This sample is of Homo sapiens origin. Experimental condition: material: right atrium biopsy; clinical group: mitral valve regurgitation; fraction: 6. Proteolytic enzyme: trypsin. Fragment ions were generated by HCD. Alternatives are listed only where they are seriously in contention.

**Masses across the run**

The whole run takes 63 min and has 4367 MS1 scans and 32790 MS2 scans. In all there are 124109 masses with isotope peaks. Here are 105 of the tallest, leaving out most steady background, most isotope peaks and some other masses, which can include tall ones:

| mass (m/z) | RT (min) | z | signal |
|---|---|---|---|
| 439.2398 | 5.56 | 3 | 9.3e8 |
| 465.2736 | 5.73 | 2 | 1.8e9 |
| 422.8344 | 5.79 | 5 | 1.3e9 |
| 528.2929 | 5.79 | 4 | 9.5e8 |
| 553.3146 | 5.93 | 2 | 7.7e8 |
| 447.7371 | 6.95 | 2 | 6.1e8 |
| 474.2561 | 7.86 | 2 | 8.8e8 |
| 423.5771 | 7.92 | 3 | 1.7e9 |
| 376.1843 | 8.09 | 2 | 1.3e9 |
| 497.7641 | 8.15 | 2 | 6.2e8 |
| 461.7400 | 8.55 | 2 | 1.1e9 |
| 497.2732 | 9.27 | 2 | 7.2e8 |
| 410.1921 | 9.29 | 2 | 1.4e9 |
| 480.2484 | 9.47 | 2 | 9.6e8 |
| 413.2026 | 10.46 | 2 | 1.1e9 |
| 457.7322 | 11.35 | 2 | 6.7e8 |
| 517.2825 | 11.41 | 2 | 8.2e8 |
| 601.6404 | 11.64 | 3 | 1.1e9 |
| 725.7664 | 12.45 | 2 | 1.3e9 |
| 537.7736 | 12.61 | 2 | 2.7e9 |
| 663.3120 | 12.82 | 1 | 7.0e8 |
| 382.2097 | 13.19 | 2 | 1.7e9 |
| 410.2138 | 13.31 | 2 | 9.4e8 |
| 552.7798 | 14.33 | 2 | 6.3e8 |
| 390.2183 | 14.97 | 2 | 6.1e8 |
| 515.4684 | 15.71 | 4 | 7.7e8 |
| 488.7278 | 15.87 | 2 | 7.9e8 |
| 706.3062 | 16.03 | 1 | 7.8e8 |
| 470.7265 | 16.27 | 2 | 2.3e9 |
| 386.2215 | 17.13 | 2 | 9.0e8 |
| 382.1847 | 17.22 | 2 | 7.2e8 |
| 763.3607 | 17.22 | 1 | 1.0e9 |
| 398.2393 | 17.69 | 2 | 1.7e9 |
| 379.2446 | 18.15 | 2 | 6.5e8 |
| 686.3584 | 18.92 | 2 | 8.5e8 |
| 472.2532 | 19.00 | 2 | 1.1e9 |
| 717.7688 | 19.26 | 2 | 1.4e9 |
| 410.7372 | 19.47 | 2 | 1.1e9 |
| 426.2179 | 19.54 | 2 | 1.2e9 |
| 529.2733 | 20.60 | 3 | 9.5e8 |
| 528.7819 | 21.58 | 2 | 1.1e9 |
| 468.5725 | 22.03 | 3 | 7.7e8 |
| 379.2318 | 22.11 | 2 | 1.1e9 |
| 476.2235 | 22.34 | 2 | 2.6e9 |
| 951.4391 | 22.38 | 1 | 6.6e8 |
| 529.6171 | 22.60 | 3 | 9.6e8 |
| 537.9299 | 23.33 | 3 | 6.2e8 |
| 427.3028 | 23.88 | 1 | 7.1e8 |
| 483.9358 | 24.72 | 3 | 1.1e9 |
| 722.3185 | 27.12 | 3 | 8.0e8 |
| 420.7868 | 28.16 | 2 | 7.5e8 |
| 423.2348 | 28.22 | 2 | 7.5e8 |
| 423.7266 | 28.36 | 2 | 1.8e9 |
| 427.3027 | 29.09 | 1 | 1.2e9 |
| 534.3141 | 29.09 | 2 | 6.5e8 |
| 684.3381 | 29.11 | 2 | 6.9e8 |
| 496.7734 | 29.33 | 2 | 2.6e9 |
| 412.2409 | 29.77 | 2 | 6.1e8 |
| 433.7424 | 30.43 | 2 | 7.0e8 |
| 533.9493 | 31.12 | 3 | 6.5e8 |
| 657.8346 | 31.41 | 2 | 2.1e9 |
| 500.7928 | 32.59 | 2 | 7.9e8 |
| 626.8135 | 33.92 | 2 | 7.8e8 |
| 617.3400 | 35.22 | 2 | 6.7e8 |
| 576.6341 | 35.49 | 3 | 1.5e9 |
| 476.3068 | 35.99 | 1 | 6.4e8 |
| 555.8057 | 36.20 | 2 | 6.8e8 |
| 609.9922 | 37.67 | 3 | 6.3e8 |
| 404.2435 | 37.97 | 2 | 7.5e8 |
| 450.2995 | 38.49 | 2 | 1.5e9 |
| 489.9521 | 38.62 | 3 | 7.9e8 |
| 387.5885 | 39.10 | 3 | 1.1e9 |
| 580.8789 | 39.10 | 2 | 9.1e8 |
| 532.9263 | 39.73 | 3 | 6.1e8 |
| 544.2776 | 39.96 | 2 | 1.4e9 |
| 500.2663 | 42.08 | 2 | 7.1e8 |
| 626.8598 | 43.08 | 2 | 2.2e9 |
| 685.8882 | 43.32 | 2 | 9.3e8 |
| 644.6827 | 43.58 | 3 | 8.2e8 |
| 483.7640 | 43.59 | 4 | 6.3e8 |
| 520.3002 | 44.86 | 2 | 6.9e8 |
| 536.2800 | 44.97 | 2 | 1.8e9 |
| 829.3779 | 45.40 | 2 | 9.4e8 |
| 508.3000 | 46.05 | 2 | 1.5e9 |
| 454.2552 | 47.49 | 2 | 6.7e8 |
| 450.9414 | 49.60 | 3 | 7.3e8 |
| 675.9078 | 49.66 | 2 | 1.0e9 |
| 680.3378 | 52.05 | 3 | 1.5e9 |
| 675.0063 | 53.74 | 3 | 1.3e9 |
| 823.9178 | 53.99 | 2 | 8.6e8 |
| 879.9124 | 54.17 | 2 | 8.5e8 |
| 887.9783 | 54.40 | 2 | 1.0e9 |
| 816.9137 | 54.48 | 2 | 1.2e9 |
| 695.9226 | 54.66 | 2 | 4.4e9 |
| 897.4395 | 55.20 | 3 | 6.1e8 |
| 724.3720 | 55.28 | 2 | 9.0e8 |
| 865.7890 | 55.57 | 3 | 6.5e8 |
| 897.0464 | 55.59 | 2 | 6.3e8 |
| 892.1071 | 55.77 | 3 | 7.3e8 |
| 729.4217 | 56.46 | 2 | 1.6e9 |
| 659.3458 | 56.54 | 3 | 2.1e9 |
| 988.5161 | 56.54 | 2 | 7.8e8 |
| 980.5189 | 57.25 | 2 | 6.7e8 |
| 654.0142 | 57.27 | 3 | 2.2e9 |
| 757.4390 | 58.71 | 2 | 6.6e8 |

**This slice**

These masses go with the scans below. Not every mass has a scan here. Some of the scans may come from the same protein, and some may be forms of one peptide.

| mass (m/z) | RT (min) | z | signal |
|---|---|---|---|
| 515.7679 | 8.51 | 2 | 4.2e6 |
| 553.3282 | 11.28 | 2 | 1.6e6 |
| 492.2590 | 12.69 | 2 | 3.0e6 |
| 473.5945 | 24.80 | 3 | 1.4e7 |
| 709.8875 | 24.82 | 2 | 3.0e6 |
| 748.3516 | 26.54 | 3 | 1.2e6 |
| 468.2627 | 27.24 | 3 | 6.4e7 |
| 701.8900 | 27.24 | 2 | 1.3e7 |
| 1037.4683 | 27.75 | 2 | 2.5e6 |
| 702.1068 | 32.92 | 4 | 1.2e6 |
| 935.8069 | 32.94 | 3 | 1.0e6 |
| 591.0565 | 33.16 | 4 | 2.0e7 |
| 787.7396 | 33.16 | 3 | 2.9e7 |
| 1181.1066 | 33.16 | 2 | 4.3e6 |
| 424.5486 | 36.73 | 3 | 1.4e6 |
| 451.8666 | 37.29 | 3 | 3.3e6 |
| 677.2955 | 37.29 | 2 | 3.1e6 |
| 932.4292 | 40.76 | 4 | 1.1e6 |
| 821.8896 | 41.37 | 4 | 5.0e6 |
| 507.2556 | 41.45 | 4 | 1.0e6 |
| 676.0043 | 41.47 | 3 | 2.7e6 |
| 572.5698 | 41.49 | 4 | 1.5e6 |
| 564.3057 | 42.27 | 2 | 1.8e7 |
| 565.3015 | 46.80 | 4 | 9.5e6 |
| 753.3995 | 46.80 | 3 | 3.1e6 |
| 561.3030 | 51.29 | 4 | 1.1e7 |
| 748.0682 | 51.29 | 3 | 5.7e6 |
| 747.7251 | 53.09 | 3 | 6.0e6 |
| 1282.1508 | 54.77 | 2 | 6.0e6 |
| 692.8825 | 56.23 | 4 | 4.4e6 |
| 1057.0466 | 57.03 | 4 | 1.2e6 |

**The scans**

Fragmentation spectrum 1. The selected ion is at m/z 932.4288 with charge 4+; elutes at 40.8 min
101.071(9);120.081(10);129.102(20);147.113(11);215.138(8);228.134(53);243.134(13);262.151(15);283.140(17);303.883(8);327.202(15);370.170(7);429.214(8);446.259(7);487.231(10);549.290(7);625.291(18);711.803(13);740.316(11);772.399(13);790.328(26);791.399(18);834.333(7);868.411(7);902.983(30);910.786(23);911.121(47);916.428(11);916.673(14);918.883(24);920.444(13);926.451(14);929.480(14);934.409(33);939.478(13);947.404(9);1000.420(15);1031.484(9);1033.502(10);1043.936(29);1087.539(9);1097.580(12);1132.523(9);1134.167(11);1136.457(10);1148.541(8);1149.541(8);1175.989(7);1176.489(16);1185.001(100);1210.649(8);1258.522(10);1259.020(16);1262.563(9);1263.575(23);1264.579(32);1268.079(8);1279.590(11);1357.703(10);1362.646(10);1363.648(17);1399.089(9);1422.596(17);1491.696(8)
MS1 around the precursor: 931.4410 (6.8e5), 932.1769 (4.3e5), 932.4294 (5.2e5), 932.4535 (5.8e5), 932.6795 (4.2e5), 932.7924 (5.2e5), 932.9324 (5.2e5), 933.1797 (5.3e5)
Shortlist:
1) LNVC(+57.02)VSKQPAIM(+15.99)PGQSYGLEDGSC(+57.02)SYKDFSESR picked at isotope +1 99%
Fragment annotation: 101.071: Q immonium, 120.081: F immonium, 215.138: int LE-CO, 228.134: b2, 243.134: int LE, 262.151: y2, 283.140: int PGQ, 327.202: b3, 370.170: int PGQS, 429.214: int PAIM(+15.99), 487.231: b4, 549.290: b10^2+, 625.291: y5, 711.803: y12^2+, 740.316: y6, 790.328: y21^3+, 868.411: y7, 918.883: y16^2+, 929.480: b8, 1000.420: y17^2+, 1031.484: y8, 1043.936: y18^2+, 1097.580: b10, 1136.457: y20^2+, 1175.989: y21-H2O^2+, 1176.489: y21-NH3^2+, 1185.001: y21^2+, 1210.649: b11, 1258.522: y22^2+, 1259.020: y22^2+ iso1, 1357.703: b12, 1399.089: y25^2+, 1422.596: y12

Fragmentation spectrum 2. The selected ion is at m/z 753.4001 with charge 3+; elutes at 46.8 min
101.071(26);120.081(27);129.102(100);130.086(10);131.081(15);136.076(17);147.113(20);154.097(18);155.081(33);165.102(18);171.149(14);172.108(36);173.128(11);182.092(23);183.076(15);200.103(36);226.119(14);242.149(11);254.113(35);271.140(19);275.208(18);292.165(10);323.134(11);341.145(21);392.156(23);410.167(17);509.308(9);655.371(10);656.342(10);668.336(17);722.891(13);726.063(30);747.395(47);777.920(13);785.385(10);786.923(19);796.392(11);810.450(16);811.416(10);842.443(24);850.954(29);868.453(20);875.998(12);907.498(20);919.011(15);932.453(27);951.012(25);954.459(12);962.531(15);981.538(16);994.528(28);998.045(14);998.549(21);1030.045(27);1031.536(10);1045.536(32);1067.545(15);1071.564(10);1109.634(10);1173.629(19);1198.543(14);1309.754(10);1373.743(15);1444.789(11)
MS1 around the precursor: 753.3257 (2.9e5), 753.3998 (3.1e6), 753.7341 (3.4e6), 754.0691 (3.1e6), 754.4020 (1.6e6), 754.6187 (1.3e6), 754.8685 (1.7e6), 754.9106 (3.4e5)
Shortlist:
1) QAASSLQQASLKLFEM(+15.99)AYKK 99%
Fragment annotation: 101.071: a1, 120.081: F immonium, 129.102: y1-H2O, 130.086: y1-NH3, 136.076: Y immonium, 147.113: y1, 172.108: a2, 182.092: b2-H2O, 183.076: b2-NH3, 200.103: b2, 242.149: int LQ, 254.113: b3-NH3, 271.140: b3, 275.208: y2, 292.165: int YK, 341.145: b4-NH3, 509.308: y4, 656.342: y5, 668.336: b7-H2O, 722.891: y12^2+, 747.395: p-H2O^3+, 777.920: y13-H2O^2+, 785.385: y6, 786.923: y13^2+, 796.392: b8-H2O, 842.443: y14-NH3^2+, 850.954: y14^2+, 868.453: y7-CH4SO, 907.498: y15^2+, 919.011: y16-CH4SO^2+, 932.453: y7, 951.012: y16^2+, 954.459: b10-H2O, 962.531: y17-CH4SO^2+, 981.538: y8-CH4SO, 994.528: y17^2+, 998.045: y18-CH4SO^2+, 998.549: y18-CH4SO^2+ iso1, 1030.045: y18^2+, 1045.536: y8, 1067.545: b11-H2O, 1109.634: y9-CH4SO, 1173.629: y9, 1309.754: y11-CH4SO, 1373.743: y11, 1444.789: y12

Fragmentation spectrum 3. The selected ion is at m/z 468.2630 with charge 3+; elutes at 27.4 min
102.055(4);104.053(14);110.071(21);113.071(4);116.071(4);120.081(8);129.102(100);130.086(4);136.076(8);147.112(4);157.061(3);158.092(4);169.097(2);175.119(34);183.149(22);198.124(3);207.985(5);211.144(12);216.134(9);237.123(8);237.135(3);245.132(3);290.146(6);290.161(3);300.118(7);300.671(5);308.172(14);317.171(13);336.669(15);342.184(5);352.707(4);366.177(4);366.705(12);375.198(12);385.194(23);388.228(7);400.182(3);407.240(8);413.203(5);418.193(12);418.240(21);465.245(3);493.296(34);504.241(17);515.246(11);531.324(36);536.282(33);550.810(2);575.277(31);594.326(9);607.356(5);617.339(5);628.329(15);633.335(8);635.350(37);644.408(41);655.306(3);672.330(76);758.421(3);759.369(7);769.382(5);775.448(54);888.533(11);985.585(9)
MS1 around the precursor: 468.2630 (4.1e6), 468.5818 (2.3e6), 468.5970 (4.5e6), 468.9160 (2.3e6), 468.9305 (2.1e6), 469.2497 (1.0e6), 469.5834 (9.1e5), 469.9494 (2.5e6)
Shortlist:
1) SKSDPIMLLKDR 98%
Fragment annotation: 104.053: M immonium, 158.092: y1-NH3, 175.119: y1, 198.124: b2-H2O, 216.134: b2, 290.146: y2, 300.118: int SDP, 342.184: int PIM, 388.228: y6^2+, 400.182: b4-H2O, 413.203: int SDPI, 418.193: b4, 418.240: y3, 493.296: y8^2+, 515.246: b5, 531.324: y4, 550.810: y9^2+, 594.326: y10^2+, 628.329: b6, 644.408: y5, 758.421: y6-NH3, 759.369: b7, 775.448: y6, 888.533: y7, 985.585: y8
Probably mixed in: GIHVEVPPAEAER, charge 3, m/z 468.58; its peaks: 308.172: b3, 375.198: y3, 407.240: b4, 504.241: y4, 536.282: b5, 575.277: y5, 635.350: b6, 672.330: y6, 769.382: y7

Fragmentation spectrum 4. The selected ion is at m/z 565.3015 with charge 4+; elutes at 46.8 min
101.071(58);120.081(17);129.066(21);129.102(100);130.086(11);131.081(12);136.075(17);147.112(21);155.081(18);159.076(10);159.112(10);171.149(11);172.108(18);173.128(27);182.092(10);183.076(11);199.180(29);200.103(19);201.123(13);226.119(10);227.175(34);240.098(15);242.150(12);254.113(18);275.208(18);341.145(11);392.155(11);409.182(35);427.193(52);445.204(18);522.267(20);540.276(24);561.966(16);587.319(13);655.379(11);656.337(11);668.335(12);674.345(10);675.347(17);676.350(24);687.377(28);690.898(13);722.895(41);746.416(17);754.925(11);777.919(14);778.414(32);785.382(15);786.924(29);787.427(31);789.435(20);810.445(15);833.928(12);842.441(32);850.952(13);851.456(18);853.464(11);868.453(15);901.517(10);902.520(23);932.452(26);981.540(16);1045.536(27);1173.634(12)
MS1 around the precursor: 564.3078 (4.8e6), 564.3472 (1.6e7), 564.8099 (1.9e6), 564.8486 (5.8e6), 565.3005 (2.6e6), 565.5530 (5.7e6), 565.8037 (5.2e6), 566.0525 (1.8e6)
Same neutral mass as scan 2, in a different charge state and at about the same time. Shared peaks include scan 2's y5, y6, y7, y8, y9, y12^2+, y13^2+ and y14^2+.
Shortlist:
1) QAASSLQQASLKLFEM(+15.99)AYKK 99%
Fragment annotation: 101.071: a1, 120.081: F immonium, 129.102: y1-H2O, 130.086: y1-NH3, 131.081: int AS-CO, 136.075: Y immonium, 147.112: y1, 159.076: int AS, 172.108: a2, 173.128: int SL-CO, 182.092: b2-H2O, 183.076: b2-NH3, 200.103: b2, 201.123: int SL, 242.150: int LQ, 254.113: b3-NH3, 275.208: y2, 341.145: b4-NH3, 427.193: b5-H2O, 445.204: b5, 540.276: b6-H2O, 587.319: y9^2+, 655.379: y11-CH4SO^2+, 656.337: y5, 668.335: b7-H2O, 687.377: y11^2+, 690.898: y12-CH4SO^2+, 722.895: y12^2+, 754.925: y13-CH4SO^2+, 777.919: y13-H2O^2+, 778.414: y13-NH3^2+, 785.382: y6, 786.924: y13^2+, 787.427: y13^2+ iso1, 842.441: y14-NH3^2+, 850.952: y14^2+, 851.456: y14^2+ iso1, 868.453: y7-CH4SO, 932.452: y7, 981.540: y8-CH4SO, 1045.536: y8, 1173.634: y9

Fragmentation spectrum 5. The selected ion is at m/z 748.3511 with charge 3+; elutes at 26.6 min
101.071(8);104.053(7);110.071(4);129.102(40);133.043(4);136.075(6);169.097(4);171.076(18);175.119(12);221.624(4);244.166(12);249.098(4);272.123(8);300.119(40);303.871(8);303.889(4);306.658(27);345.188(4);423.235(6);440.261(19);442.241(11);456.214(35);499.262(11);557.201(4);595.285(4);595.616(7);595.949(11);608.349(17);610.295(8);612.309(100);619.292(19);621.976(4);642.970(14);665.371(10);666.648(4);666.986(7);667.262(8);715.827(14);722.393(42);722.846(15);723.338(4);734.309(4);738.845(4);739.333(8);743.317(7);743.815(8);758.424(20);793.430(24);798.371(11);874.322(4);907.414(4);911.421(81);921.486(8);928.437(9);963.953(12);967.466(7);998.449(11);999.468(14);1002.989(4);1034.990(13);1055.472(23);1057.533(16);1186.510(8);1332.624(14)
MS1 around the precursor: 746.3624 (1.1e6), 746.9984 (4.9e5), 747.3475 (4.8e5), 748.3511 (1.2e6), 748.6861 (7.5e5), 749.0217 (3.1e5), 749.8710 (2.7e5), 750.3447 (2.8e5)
Shortlist:
1) GKMISAGLP(+15.99)GEMGSP(+15.99)GEP(+15.99)GPP(+15.99)GR 70%
2) something else 30%
Fragment annotation: 104.053: M immonium, 169.097: b2-NH3, 171.076: int P(+15.99)G, 175.119: y1, 221.624: y4^2+, 300.119: int P(+15.99)GE, 306.658: y6^2+, 345.188: y3, 442.241: y4, 456.214: y9^2+, 499.262: y5, 595.285: y6-NH3, 612.309: y6, 642.970: y20^3+, 723.338: b15^2+, 734.309: y15-H2O^2+, 743.317: y15^2+, 743.815: y15^2+ iso1, 758.424: b8, 798.371: y8, 911.421: y9, 963.953: y20^2+, 998.449: y10, 1055.472: y11, 1057.533: b11, 1186.510: y12, 1332.624: b14

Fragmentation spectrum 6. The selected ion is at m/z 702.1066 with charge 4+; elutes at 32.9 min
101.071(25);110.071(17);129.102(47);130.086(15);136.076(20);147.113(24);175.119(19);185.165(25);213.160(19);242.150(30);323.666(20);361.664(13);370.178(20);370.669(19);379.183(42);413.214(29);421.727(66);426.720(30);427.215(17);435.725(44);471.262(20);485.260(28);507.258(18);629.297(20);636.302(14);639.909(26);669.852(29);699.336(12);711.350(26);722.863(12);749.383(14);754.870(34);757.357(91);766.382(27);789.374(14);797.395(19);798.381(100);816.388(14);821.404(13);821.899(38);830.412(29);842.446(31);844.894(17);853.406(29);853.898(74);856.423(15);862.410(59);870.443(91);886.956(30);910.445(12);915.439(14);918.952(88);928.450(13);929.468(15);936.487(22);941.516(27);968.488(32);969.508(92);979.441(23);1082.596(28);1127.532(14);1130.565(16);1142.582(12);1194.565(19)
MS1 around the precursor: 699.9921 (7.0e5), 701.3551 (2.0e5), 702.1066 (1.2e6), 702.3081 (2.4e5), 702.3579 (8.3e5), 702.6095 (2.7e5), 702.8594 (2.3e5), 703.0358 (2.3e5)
Shortlist:
1) GTGREQQIVIQSSGGLSKDDIENM(+15.99)VK 99%
Fragment annotation: 101.071: Q immonium, 129.102: y1-H2O, 130.086: y1-NH3, 147.113: y1, 185.165: int IV-CO, 213.160: int IV, 242.150: int QI, 370.178: b7-H2O^2+, 370.669: b7-NH3^2+, 379.183: b7^2+, 426.720: b8-H2O^2+, 427.215: b8-NH3^2+, 435.725: b8^2+, 485.260: b9^2+, 507.258: y4, 629.297: b6, 636.302: y5, 711.350: y13^2+, 722.863: y14-CH4SO^2+, 749.383: y6, 754.870: y14^2+, 757.357: b7, 766.382: y15-CH4SO^2+, 789.374: y15-H2O^2+, 798.381: y15^2+, 830.412: y16-CH4SO^2+, 842.446: a8, 853.898: y16-NH3^2+, 862.410: y16^2+, 870.443: b8, 886.956: y17-CH4SO^2+, 910.445: y17-NH3^2+, 915.439: y8-CH4SO, 918.952: y17^2+, 936.487: y18-CH4SO^2+, 941.516: a9, 968.488: y18^2+, 969.508: b9, 979.441: y8, 1082.596: b10, 1130.565: y10-CH4SO, 1194.565: y10

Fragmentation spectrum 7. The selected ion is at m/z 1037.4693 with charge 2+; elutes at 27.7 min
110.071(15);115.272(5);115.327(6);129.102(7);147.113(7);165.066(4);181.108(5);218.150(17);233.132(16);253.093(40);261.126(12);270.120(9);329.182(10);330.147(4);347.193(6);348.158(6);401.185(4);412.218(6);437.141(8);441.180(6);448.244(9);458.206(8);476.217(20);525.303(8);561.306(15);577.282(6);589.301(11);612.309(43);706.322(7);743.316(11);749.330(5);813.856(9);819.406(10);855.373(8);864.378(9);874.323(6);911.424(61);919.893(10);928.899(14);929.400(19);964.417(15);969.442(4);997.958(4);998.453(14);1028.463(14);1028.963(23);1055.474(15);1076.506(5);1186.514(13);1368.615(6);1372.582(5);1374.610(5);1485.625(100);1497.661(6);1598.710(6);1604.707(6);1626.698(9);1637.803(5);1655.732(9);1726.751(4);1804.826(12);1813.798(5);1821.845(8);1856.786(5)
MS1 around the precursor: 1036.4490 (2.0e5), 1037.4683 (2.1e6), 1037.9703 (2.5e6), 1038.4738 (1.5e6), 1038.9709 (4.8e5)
Shortlist:
1) M(+15.99)ISAGLP(+15.99)GEMGSP(+15.99)GEP(+15.99)GPP(+15.99)GR 65%
2) something else 35%
Fragment annotation: 233.132: a2, 261.126: b2, 329.182: int ISAG, 330.147: b3-H2O, 348.158: b3, 401.185: b4-H2O, 412.218: b5-CH4SO, 458.206: b5-H2O, 476.217: b5, 525.303: b6-CH4SO, 561.306: a6, 589.301: b6, 612.309: y6, 743.316: y15^2+, 855.373: y18-NH3^2+, 911.424: y9, 998.453: y10, 1028.463: p-H2O^2+, 1028.963: p-H2O^2+ iso1, 1055.474: y11, 1186.514: y12, 1372.582: y14, 1485.625: y15, 1598.710: y16, 1655.732: y17, 1813.798: y19

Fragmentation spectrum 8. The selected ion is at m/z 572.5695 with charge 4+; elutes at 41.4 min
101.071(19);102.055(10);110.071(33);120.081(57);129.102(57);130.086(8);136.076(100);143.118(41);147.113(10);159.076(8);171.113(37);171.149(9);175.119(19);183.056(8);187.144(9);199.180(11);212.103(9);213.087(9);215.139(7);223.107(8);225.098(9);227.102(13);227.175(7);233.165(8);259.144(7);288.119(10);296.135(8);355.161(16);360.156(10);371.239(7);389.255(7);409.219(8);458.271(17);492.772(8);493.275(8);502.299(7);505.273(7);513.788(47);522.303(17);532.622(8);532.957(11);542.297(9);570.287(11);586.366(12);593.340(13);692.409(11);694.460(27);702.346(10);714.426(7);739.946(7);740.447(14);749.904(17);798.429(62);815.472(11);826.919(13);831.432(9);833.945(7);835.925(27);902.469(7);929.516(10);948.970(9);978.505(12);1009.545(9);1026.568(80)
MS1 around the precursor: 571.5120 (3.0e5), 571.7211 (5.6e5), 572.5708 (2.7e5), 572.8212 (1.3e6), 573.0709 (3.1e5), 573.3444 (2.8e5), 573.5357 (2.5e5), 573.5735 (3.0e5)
Shortlist:
1) VALLSHAPPDFLPNTQKSPVR 99%
Fragment annotation: 101.071: Q immonium, 110.071: H immonium, 120.081: F immonium, 143.118: a2, 171.113: b2, 175.119: y1, 199.180: int LL-CO, 212.103: int PN, 213.087: int PD, 225.098: int SH, 227.175: int LL, 296.135: int SHA, 360.156: int PDF, 371.239: y3, 409.219: int LSHA, 458.271: y4, 505.273: y9-NH3^2+, 513.788: y9^2+, 532.622: y14^3+, 532.957: y14^3+ iso1, 586.366: y5, 692.409: b7, 714.426: y6, 749.904: y13^2+, 798.429: y14^2+, 815.472: y7, 833.945: y15^2+, 929.516: y8, 1009.545: y9-NH3, 1026.568: y9

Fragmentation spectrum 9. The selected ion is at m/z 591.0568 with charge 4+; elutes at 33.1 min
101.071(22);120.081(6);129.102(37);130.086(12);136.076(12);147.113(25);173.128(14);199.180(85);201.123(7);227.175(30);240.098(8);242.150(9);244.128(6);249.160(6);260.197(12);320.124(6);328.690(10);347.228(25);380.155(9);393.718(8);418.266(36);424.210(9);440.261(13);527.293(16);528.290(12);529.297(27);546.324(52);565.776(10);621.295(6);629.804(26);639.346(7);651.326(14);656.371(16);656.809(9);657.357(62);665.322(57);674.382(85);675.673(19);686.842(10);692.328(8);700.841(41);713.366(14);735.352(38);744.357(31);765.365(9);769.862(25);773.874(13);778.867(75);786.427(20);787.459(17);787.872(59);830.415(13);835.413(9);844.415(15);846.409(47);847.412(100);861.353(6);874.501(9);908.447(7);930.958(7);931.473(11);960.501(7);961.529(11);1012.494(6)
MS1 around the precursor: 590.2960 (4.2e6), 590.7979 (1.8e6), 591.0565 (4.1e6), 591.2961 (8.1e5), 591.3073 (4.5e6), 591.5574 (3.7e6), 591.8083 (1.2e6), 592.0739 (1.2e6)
Shortlist:
1) KDSETGENIRQAASSLQQASLK 99%
Fragment annotation: 101.071: Q immonium, 129.102: y1-H2O, 130.086: y1-NH3, 147.113: y1, 201.123: y4-NH3^2+, 242.150: int LQ, 244.128: b2, 260.197: y2, 328.690: y6-H2O^2+, 347.228: y3, 418.266: y4, 529.297: y5-NH3, 546.324: y5, 565.776: b10^2+, 621.295: b11-NH3^2+, 629.804: b11^2+, 656.371: y6-H2O, 656.809: b12-NH3^2+, 657.357: y6-NH3, 665.322: b12^2+, 674.382: y6, 692.328: b13-NH3^2+, 700.841: b13^2+, 735.352: b14-H2O^2+, 744.357: b14^2+, 778.867: b15-H2O^2+, 787.459: y7, 787.872: b15^2+, 835.413: b16-H2O^2+, 844.415: b16^2+, 861.353: b8, 874.501: y8, 908.447: b17^2+, 961.529: y9

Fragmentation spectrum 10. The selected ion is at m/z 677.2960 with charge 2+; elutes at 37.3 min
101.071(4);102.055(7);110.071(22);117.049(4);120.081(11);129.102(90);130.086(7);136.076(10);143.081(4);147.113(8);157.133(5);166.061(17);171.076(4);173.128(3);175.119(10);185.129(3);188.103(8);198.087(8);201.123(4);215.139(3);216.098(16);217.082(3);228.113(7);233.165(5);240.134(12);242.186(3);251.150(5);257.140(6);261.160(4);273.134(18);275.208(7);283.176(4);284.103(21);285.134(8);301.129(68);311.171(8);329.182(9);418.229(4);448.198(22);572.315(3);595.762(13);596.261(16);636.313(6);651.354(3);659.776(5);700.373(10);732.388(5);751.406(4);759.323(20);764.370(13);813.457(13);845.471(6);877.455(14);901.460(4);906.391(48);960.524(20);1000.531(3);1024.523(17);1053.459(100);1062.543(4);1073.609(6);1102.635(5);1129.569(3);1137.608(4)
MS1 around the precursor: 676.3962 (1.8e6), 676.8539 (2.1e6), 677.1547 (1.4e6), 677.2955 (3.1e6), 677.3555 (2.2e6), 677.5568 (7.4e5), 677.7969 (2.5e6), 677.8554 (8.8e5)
Shortlist:
1) YHFFYGC(+57.02)GFR 99%
Fragment annotation: 110.071: H immonium, 120.081: F immonium, 136.076: Y immonium, 175.119: y1, 257.140: int HF-CO, 273.134: a2, 285.134: int HF, 301.129: b2, 448.198: b3, 595.762: y9^2+, 596.261: y5, 759.323: y6, 906.391: y7, 1053.459: y8

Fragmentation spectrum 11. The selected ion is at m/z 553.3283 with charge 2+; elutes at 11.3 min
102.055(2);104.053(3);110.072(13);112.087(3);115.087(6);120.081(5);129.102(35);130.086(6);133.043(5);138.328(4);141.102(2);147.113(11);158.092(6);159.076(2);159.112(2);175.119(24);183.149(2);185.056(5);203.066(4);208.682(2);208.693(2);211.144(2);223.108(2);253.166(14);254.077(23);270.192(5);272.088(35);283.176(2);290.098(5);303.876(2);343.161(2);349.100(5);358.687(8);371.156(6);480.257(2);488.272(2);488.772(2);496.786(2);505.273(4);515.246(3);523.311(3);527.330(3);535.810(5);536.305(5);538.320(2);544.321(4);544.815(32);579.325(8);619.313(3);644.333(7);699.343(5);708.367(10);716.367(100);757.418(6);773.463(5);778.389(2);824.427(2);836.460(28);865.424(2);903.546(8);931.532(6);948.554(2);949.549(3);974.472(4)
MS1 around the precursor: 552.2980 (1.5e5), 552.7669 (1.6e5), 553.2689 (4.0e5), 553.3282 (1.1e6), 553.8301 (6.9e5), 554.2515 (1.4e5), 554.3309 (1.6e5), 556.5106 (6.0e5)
Shortlist:
1) LRKEVFSAR 99%
Fragment annotation: 102.055: E immonium, 112.087: R-NH3 immonium, 120.081: F immonium, 158.092: y1-NH3, 175.119: y1, 253.166: b2-NH3, 270.192: b2, 480.257: y4, 488.272: y8-NH3^2+, 496.786: y8^2+, 527.330: b4, 544.321: p-H2O^2+, 544.815: p-NH3^2+, 579.325: y5, 708.367: y6, 773.463: b6, 836.460: y7, 903.546: a8, 931.532: b8

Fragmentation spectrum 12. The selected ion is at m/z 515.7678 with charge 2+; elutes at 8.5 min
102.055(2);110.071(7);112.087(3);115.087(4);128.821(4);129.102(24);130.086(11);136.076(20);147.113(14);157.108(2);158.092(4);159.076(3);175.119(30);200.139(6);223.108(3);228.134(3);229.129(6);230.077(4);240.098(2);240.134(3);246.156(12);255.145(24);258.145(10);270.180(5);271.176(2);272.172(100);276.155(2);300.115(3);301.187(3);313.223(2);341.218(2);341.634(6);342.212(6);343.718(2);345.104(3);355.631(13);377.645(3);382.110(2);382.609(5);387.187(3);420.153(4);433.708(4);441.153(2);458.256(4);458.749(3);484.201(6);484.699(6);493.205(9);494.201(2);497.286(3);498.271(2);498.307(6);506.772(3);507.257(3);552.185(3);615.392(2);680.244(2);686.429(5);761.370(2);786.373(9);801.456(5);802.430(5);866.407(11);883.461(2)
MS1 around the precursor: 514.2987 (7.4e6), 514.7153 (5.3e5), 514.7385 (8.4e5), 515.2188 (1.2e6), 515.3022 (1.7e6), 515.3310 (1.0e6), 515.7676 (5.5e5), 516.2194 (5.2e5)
Shortlist:
1) N(+0.98)NDALRQAK 65%
2) NN(+0.98)DALRQAK 15%
3) something else 20%
Positional isomers that this scan does not fully resolve.
Fragment annotation (top candidate): 112.087: R-NH3 immonium, 129.102: y1-H2O, 130.086: y1-NH3, 147.113: y1, 200.139: y2-H2O, 230.077: b2, 343.718: y6^2+, 345.104: b3, 433.708: b8-H2O^2+, 458.256: y8^2+, 507.257: p-NH3^2+, 615.392: y5, 686.429: y6, 801.456: y7, 866.407: b8-H2O

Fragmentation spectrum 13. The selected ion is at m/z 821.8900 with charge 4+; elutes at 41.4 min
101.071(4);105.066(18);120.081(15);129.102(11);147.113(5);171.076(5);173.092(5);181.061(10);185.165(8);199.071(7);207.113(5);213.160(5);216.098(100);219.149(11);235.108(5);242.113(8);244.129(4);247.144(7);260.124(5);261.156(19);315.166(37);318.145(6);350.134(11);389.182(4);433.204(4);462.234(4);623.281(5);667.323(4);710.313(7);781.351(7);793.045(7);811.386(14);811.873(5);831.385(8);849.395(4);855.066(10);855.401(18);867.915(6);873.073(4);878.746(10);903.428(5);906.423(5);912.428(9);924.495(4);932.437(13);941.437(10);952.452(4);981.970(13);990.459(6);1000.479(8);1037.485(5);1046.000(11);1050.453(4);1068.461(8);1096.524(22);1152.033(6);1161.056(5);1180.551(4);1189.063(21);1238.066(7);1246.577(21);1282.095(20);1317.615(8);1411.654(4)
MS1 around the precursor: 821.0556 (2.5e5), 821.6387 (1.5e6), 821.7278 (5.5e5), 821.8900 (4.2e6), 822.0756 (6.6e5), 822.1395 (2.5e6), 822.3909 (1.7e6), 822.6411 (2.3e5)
Shortlist:
1) SQVFSTAADGQTQVEIKVC(+57.02)QGEREMAGDNK picked at isotope +1 99%
Fragment annotation: 101.071: Q immonium, 120.081: F immonium, 129.102: y1-H2O, 147.113: y1, 173.092: int TA, 199.071: b2-NH3, 207.113: int FS-CO, 216.098: b2, 219.149: int VF-CO, 235.108: int FS, 242.113: int STA-H2O, 244.129: y2-NH3, 247.144: int VF, 260.124: int STA, 261.156: y2, 315.166: b3, 318.145: y6^2+, 433.204: y4, 462.234: b4, 793.045: y21^3+, 831.385: y22^3+, 855.066: y23^3+, 855.401: y23^3+ iso1, 867.915: y15^2+, 878.746: y24^3+, 912.428: y25^3+, 932.437: y16^2+, 941.437: y26^3+, 981.970: y17^2+, 990.459: y27^3+, 1037.485: y18-NH3^2+, 1046.000: y18^2+, 1096.524: y19^2+, 1152.033: y20-NH3^2+, 1180.551: y21-NH3^2+, 1189.063: y21^2+, 1238.066: y22-NH3^2+, 1246.577: y22^2+, 1282.095: y23^2+, 1317.615: y24^2+, 1411.654: y26^2+

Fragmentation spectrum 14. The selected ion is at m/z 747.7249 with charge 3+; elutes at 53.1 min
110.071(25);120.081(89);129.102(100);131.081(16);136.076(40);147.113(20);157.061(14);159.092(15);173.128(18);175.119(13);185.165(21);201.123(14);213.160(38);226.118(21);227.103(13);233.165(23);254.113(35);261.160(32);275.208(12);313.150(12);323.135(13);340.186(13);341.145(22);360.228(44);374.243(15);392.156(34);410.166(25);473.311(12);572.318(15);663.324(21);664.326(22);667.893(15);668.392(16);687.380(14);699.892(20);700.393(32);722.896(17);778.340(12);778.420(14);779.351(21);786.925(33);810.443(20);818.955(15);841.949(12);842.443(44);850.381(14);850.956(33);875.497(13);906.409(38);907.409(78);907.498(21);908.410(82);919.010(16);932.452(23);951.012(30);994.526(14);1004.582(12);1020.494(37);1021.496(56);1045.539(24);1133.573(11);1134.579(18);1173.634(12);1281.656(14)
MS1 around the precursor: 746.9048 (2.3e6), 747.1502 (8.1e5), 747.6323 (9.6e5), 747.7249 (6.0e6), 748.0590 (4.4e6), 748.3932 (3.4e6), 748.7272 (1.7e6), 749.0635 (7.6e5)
Relative to scan 4, the neutral mass is about 17.02 Da lighter. The peaks in common include that scan's y2, y7, y8, y9, y11^2+, y12^2+, y13^2+ and y14^2+.
Shortlist:
1) (-17.03)-QAASSLQQASLKLFEM(+15.99)AYKK 99%
Fragment annotation: 120.081: F immonium, 129.102: y1-H2O, 136.076: Y immonium, 147.113: y1, 226.118: a3, 254.113: b3, 275.208: y2, 313.150: a4, 323.135: b4-H2O, 341.145: b4, 410.166: b5-H2O, 687.380: y11^2+, 722.896: y12^2+, 778.420: y13-NH3^2+, 786.925: y13^2+, 818.955: y14-CH4SO^2+, 841.949: y14-H2O^2+, 842.443: y14-NH3^2+, 850.956: y14^2+, 875.497: y15-CH4SO^2+, 907.498: y15^2+, 919.010: y16-CH4SO^2+, 932.452: y7, 951.012: y16^2+, 994.526: y17^2+, 1045.539: y8, 1173.634: y9

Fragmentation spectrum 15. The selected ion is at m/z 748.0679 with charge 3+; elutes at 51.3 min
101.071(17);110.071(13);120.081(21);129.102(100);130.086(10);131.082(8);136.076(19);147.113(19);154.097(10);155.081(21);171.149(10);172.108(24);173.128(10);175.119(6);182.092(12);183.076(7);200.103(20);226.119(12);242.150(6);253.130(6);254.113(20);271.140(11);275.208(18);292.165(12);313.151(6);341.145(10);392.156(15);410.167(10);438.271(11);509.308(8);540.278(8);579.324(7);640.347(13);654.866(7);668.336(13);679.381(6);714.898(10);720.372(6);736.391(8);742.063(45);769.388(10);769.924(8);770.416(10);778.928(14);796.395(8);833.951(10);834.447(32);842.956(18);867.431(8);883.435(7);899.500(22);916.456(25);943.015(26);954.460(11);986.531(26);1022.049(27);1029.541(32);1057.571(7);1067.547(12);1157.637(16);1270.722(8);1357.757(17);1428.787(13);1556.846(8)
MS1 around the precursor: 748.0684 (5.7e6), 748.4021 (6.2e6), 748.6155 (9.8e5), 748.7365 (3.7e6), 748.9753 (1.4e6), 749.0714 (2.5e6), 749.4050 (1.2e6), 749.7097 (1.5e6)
Against scan 4, the neutral mass is about 16.00 Da lighter. Recurring here: scan 4's b2, y1 and y2. Shifted by that mass: that scan's y5 to 640.347, y6 to 769.388, y7 to 916.456, y8 to 1029.541, y9 to 1157.637.
Shortlist:
1) QAASSLQQASLKLFEMAYKK 99%
Fragment annotation: 101.071: a1, 120.081: F immonium, 129.102: y1-H2O, 130.086: y1-NH3, 136.076: Y immonium, 147.113: y1, 172.108: a2, 182.092: b2-H2O, 183.076: b2-NH3, 200.103: b2, 242.150: int LQ, 253.130: b3-H2O, 254.113: b3-NH3, 271.140: b3, 275.208: y2, 292.165: int YK, 341.145: b4-NH3, 438.271: y3, 509.308: y4, 540.278: b6-H2O, 579.324: y9^2+, 640.347: y5, 654.866: b13-H2O^2+, 668.336: b7-H2O, 679.381: y11^2+, 714.898: y12^2+, 742.063: p-H2O^3+, 769.388: y6, 769.924: y13-H2O^2+, 770.416: y13-NH3^2+, 778.928: y13^2+, 796.395: b8-H2O, 833.951: y14-H2O^2+, 834.447: y14-NH3^2+, 842.956: y14^2+, 899.500: y15^2+, 916.456: y7, 943.015: y16^2+, 954.460: b10-H2O, 986.531: y17^2+, 1022.049: y18^2+, 1029.541: y8, 1057.571: y19^2+, 1067.547: b11-H2O, 1157.637: y9, 1270.722: y10, 1357.757: y11, 1428.787: y12, 1556.846: y13

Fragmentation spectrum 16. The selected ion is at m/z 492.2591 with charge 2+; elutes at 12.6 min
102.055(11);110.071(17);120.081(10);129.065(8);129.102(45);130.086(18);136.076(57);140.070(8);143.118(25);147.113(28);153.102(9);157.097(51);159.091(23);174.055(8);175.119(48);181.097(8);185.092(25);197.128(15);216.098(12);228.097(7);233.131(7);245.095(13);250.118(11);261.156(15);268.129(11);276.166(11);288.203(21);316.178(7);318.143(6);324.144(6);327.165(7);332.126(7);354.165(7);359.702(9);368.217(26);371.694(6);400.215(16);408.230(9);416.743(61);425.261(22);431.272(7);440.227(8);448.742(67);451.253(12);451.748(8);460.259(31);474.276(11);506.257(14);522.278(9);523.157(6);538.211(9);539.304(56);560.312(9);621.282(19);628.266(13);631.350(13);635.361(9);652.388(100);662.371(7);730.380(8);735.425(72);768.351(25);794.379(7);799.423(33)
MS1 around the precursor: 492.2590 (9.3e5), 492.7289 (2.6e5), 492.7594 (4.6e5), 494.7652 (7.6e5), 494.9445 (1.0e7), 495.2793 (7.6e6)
Shortlist:
1) SPM(+15.99)LNHLR 99%
Fragment annotation: 110.071: H immonium, 157.097: a2, 175.119: y1, 185.092: b2, 268.129: b3-CH4SO, 288.203: y2, 332.126: b3, 368.217: y6-CH4SO^2+, 400.215: y6^2+, 408.230: y3-NH3, 416.743: y7-CH4SO^2+, 425.261: y3, 440.227: y7-NH3^2+, 448.742: y7^2+, 460.259: p-CH4SO^2+, 522.278: y4-NH3, 539.304: y4, 635.361: y5-NH3, 652.388: y5, 735.425: y6-CH4SO, 799.423: y6

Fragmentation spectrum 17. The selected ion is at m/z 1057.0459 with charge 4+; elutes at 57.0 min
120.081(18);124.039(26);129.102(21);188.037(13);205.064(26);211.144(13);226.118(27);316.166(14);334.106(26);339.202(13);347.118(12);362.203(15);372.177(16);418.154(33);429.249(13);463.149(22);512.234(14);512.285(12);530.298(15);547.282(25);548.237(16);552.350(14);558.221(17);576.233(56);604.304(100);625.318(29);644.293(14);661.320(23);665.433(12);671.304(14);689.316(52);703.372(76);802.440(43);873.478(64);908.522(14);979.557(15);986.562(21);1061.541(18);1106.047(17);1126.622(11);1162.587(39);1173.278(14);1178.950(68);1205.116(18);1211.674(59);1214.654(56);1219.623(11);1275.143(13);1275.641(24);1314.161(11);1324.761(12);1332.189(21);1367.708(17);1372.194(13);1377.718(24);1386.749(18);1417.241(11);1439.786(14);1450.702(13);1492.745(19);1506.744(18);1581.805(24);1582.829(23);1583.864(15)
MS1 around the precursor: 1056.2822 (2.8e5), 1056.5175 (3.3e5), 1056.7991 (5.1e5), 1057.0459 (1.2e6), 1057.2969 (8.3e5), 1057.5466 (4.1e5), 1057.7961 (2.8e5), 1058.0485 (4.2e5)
Shortlist:
1) GM(+15.99)EELIPLVNKLQDAFSSIGQSC(+57.02)HLDLPQIAVVGGQSAGK picked at isotope +2 90%
Fragment annotation: 120.081: F immonium, 129.102: y1-H2O, 205.064: b2, 211.144: int IP, 226.118: int PQ, 334.106: b3, 339.202: int LPQ, 362.203: y4, 372.177: int EEL, 463.149: b4, 512.234: b5-CH4SO, 547.282: y6, 548.237: a5, 552.350: int PLVNK, 558.221: b5-H2O, 576.233: b5, 604.304: y7, 625.318: b6-CH4SO, 661.320: a6, 665.433: int PLVNKL, 671.304: b6-H2O, 689.316: b6, 703.372: y8, 802.440: y9, 873.478: y10, 986.562: y11, 1061.541: y21^2+, 1178.950: y34^3+, 1205.116: y24^2+, 1211.674: y13, 1314.161: y26^2+, 1324.761: y14, 1439.786: y15, 1506.744: b27^2+

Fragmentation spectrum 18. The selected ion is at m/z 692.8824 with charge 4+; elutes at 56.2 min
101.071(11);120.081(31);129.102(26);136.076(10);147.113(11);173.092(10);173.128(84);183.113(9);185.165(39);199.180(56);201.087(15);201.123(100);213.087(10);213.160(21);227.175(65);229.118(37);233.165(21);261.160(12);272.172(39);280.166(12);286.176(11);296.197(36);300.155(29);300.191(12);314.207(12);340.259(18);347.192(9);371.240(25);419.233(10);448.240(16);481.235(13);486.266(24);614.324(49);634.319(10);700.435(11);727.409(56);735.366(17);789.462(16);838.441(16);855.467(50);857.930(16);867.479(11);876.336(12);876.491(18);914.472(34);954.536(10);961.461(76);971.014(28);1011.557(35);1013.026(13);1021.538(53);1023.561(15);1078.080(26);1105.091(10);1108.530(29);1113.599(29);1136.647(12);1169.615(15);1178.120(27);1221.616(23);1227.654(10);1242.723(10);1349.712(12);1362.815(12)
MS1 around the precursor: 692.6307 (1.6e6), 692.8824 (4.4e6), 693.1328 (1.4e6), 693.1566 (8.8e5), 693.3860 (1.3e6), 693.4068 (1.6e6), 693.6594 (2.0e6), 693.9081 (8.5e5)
Shortlist:
1) ISIVEALTLLNNHKLFPETWTAEK picked at isotope +1 99%
Fragment annotation: 120.081: F immonium, 129.102: y1-H2O, 147.113: y1, 173.092: int TA, 173.128: a2, 183.113: b2-H2O, 185.165: int IV-CO, 199.180: int LL-CO, 201.087: int EA, 201.123: b2, 213.160: int IV, 227.175: int LL, 229.118: int VE, 233.165: int LF-CO, 261.160: int LF, 286.176: int ALT, 296.197: b3-H2O, 300.155: int VEA, 300.191: int SIV, 314.207: b3, 347.192: y3, 448.240: y4, 481.235: y8^2+, 634.319: y5, 735.366: y6, 857.930: y14^2+, 914.472: y15^2+, 961.461: y8, 971.014: y16^2+, 1013.026: y17-NH3^2+, 1021.538: y17^2+, 1078.080: y18^2+, 1105.091: y19-NH3^2+, 1108.530: y9, 1113.599: y19^2+, 1169.615: y20-NH3^2+, 1178.120: y20^2+, 1221.616: y10, 1227.654: y21^2+, 1349.712: y11

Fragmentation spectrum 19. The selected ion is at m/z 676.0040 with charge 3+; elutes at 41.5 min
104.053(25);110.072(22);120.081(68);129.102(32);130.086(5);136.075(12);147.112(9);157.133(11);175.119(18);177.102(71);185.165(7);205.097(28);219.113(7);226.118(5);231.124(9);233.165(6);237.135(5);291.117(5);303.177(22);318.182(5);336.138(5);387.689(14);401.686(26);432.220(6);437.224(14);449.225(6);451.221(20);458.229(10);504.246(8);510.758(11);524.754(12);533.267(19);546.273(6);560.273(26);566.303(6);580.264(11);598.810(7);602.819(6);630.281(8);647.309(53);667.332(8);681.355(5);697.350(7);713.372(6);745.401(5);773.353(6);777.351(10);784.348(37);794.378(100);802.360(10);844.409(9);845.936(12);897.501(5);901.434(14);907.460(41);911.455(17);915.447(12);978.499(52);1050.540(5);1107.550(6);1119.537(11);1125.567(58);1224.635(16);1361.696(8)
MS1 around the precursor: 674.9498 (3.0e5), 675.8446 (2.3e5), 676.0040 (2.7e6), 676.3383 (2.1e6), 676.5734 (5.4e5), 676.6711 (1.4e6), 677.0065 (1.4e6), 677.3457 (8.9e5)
Shortlist:
1) GFMSNKHVFAIFNTEQR 99%
Fragment annotation: 104.053: M immonium, 110.072: H immonium, 120.081: F immonium, 175.119: y1, 177.102: a2, 205.097: b2, 219.113: int FA, 237.135: int HV, 303.177: y2, 318.182: int VFA, 336.138: b3, 401.686: b7^2+, 432.220: y3, 451.221: b8^2+, 524.754: b9^2+, 533.267: y4, 560.273: b10^2+, 630.281: y5-NH3, 647.309: y5, 681.355: y11^2+, 745.401: y12^2+, 777.351: y6-NH3, 784.348: b7-H2O, 794.378: y6, 802.360: b7, 845.936: y14^2+, 901.434: b8, 907.460: y7, 911.455: y15^2+, 978.499: y8, 1107.550: y9-H2O, 1119.537: b10, 1125.567: y9, 1224.635: y10, 1361.696: y11

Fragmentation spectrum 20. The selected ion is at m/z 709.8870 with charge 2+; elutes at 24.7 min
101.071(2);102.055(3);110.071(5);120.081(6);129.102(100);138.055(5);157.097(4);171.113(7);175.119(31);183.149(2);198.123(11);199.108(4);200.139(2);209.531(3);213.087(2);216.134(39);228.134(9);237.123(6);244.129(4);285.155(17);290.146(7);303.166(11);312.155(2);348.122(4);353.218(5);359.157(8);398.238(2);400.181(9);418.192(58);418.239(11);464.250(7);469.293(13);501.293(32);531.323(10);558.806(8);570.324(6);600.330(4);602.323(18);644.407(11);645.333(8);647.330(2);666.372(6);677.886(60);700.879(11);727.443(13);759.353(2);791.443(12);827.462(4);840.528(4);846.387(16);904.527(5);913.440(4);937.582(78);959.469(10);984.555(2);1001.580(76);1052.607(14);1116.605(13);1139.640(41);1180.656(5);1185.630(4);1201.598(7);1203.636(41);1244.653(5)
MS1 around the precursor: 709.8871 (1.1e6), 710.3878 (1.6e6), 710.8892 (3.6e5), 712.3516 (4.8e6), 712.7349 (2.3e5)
Relative to scan 3, the neutral mass is about 15.99 Da heavier. Recurring here: that scan's b2, b4, y1, y2, y3, y4 and y5. Shifted by that mass, divided by the ion's charge: scan 3's y6 to 791.443, y7 to 904.527, y8 to 1001.580, y8^2+ to 501.293, y9^2+ to 558.806.
Shortlist:
1) SKSDPIM(+15.99)LLKDR 99%
Fragment annotation: 175.119: y1, 198.123: b2-H2O, 199.108: b2-NH3, 213.087: int DP, 216.134: b2, 244.129: int KD, 285.155: b3-H2O, 290.146: y2, 303.166: b3, 400.181: b4-H2O, 418.192: b4, 418.239: y3, 469.293: y8-CH4SO^2+, 501.293: y8^2+, 531.323: y4, 558.806: y9^2+, 570.324: y10-CH4SO^2+, 602.323: y10^2+, 644.407: y5, 666.372: y11^2+, 677.886: p-CH4SO^2+, 700.879: p-H2O^2+, 727.443: y6-CH4SO, 791.443: y6, 840.528: y7-CH4SO, 904.527: y7, 937.582: y8-CH4SO, 984.555: y8-NH3, 1001.580: y8, 1052.607: y9-CH4SO, 1116.605: y9, 1139.640: y10-CH4SO, 1180.656: b11-CH4SO, 1185.630: y10-H2O, 1203.636: y10, 1244.653: b11
Probably mixed in: AM(+15.99)ELLSAC(+57.02)QGPAR, charge 2, m/z 710.34; its peaks: 348.122: b3, 759.353: y7, 846.387: y8, 959.469: y9, 1201.598: y11

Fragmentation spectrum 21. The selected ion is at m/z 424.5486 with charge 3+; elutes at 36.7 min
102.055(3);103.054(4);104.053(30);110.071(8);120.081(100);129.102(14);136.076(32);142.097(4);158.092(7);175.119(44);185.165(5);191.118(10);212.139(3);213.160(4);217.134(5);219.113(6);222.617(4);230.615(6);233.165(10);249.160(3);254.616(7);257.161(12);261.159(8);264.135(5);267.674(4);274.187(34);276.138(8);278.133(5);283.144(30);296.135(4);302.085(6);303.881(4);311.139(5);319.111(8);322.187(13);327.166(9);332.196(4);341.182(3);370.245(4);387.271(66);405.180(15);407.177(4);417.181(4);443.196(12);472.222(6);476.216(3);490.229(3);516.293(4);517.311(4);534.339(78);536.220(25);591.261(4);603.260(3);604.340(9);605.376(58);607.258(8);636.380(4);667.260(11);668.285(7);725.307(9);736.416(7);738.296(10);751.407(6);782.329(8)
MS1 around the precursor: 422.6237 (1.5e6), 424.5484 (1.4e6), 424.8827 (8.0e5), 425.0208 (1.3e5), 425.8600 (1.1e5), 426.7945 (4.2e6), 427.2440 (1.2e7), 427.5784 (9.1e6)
Shortlist:
1) M(+15.99)KEMMAFLVR 98%
Fragment annotation: 102.055: E immonium, 104.053: M immonium, 120.081: F immonium, 158.092: y1-NH3, 175.119: y1, 185.165: int LV-CO, 191.118: int AF-CO, 212.139: b2-CH4SO, 213.160: int LV, 219.113: int AF, 233.165: int FL-CO, 257.161: y2-NH3, 261.159: int FL, 267.674: y4^2+, 274.187: y2, 276.138: b2, 332.196: int AFL, 341.182: b3-CH4SO, 370.245: y3-NH3, 387.271: y3, 405.180: b3, 472.222: b4-CH4SO, 517.311: y4-NH3, 534.339: y4, 536.220: b4, 603.260: b5-CH4SO, 605.376: y5, 667.260: b5, 736.416: y6, 738.296: b6

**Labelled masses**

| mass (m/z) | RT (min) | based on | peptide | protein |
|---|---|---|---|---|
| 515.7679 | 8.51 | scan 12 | N(+0.98)NDALRQAK (uncertain) | VIM (or a close relative), if the peptide is right |
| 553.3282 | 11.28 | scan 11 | LRKEVFSAR | COL6A6 |
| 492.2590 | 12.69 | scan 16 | SPM(+15.99)LNHLR | COL6A6 |
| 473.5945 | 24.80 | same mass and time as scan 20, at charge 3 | SKSDPIM(+15.99)LLKDR | PDHA1 |
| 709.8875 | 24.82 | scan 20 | SKSDPIM(+15.99)LLKDR | PDHA1 |
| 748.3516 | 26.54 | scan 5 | GKMISAGLP(+15.99)GEMGSP(+15.99)GEP(+15.99)GPP(+15.99)GR (uncertain) | COL6A6, if the peptide is right |
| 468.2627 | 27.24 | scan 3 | SKSDPIMLLKDR | PDHA1 |
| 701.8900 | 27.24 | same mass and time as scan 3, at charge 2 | SKSDPIMLLKDR | PDHA1 |
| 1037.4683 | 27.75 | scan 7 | M(+15.99)ISAGLP(+15.99)GEMGSP(+15.99)GEP(+15.99)GPP(+15.99)GR (uncertain) | COL6A6, if the peptide is right |
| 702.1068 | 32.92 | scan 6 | GTGREQQIVIQSSGGLSKDDIENM(+15.99)VK | HSPA9 |
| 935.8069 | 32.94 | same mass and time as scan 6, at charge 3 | GTGREQQIVIQSSGGLSKDDIENM(+15.99)VK | HSPA9 |
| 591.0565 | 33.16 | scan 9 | KDSETGENIRQAASSLQQASLK | HSPA9 |
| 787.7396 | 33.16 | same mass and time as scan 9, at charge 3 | KDSETGENIRQAASSLQQASLK | HSPA9 |
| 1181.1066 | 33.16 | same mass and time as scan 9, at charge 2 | KDSETGENIRQAASSLQQASLK | HSPA9 |
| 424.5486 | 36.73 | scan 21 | M(+15.99)KEMMAFLVR | COL6A6 |
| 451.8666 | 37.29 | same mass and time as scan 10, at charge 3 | YHFFYGC(+57.02)GFR | BCO2 |
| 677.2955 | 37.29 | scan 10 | YHFFYGC(+57.02)GFR | BCO2 |
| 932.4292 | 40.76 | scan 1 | LNVC(+57.02)VSKQPAIM(+15.99)PGQSYGLEDGSC(+57.02)SYKDFSESR picked at isotope +1 | HNRNPL |
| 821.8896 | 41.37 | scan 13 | SQVFSTAADGQTQVEIKVC(+57.02)QGEREMAGDNK picked at isotope +1 | HSPA9 |
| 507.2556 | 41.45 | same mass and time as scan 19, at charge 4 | GFMSNKHVFAIFNTEQR | DNM2 |
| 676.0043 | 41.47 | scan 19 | GFMSNKHVFAIFNTEQR | DNM2 |
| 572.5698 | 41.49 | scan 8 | VALLSHAPPDFLPNTQKSPVR | COL6A6 |
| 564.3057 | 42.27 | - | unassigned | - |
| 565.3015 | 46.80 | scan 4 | QAASSLQQASLKLFEM(+15.99)AYKK | HSPA9 |
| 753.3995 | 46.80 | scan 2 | QAASSLQQASLKLFEM(+15.99)AYKK | HSPA9 |
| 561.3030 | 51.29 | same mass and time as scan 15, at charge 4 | QAASSLQQASLKLFEMAYKK | HSPA9 |
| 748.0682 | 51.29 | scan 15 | QAASSLQQASLKLFEMAYKK | HSPA9 |
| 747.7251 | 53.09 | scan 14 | (-17.03)-QAASSLQQASLKLFEM(+15.99)AYKK | HSPA9 |
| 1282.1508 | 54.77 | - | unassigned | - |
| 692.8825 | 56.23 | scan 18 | ISIVEALTLLNNHKLFPETWTAEK picked at isotope +1 | NDUFAF4 |
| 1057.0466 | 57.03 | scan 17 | GM(+15.99)EELIPLVNKLQDAFSSIGQSC(+57.02)HLDLPQIAVVGGQSAGK picked at isotope +2 | DNM2 |

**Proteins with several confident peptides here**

- Scans 2, 4, 6, 9, 13, 14 and 15: 4 peptides of Stress-70 protein, mitochondrial (HSPA9, P38646). These scans cover residues 469-498, 538-563 and 625-654 of its 679 residues.
- Scans 8, 11, 16 and 21: 4 peptides of Collagen alpha-6(VI) chain (COL6A6, A6NMZ7). These scans cover residues 88-95, 315-323, 1776-1785 and 2010-2030 of its 2263 residues. Scans 5 and 7 may belong here too.
- Scans 17 and 19: 2 peptides of Dynamin-2 (DNM2, P50570). These scans cover residues 5-44 and 578-594 of its 870 residues.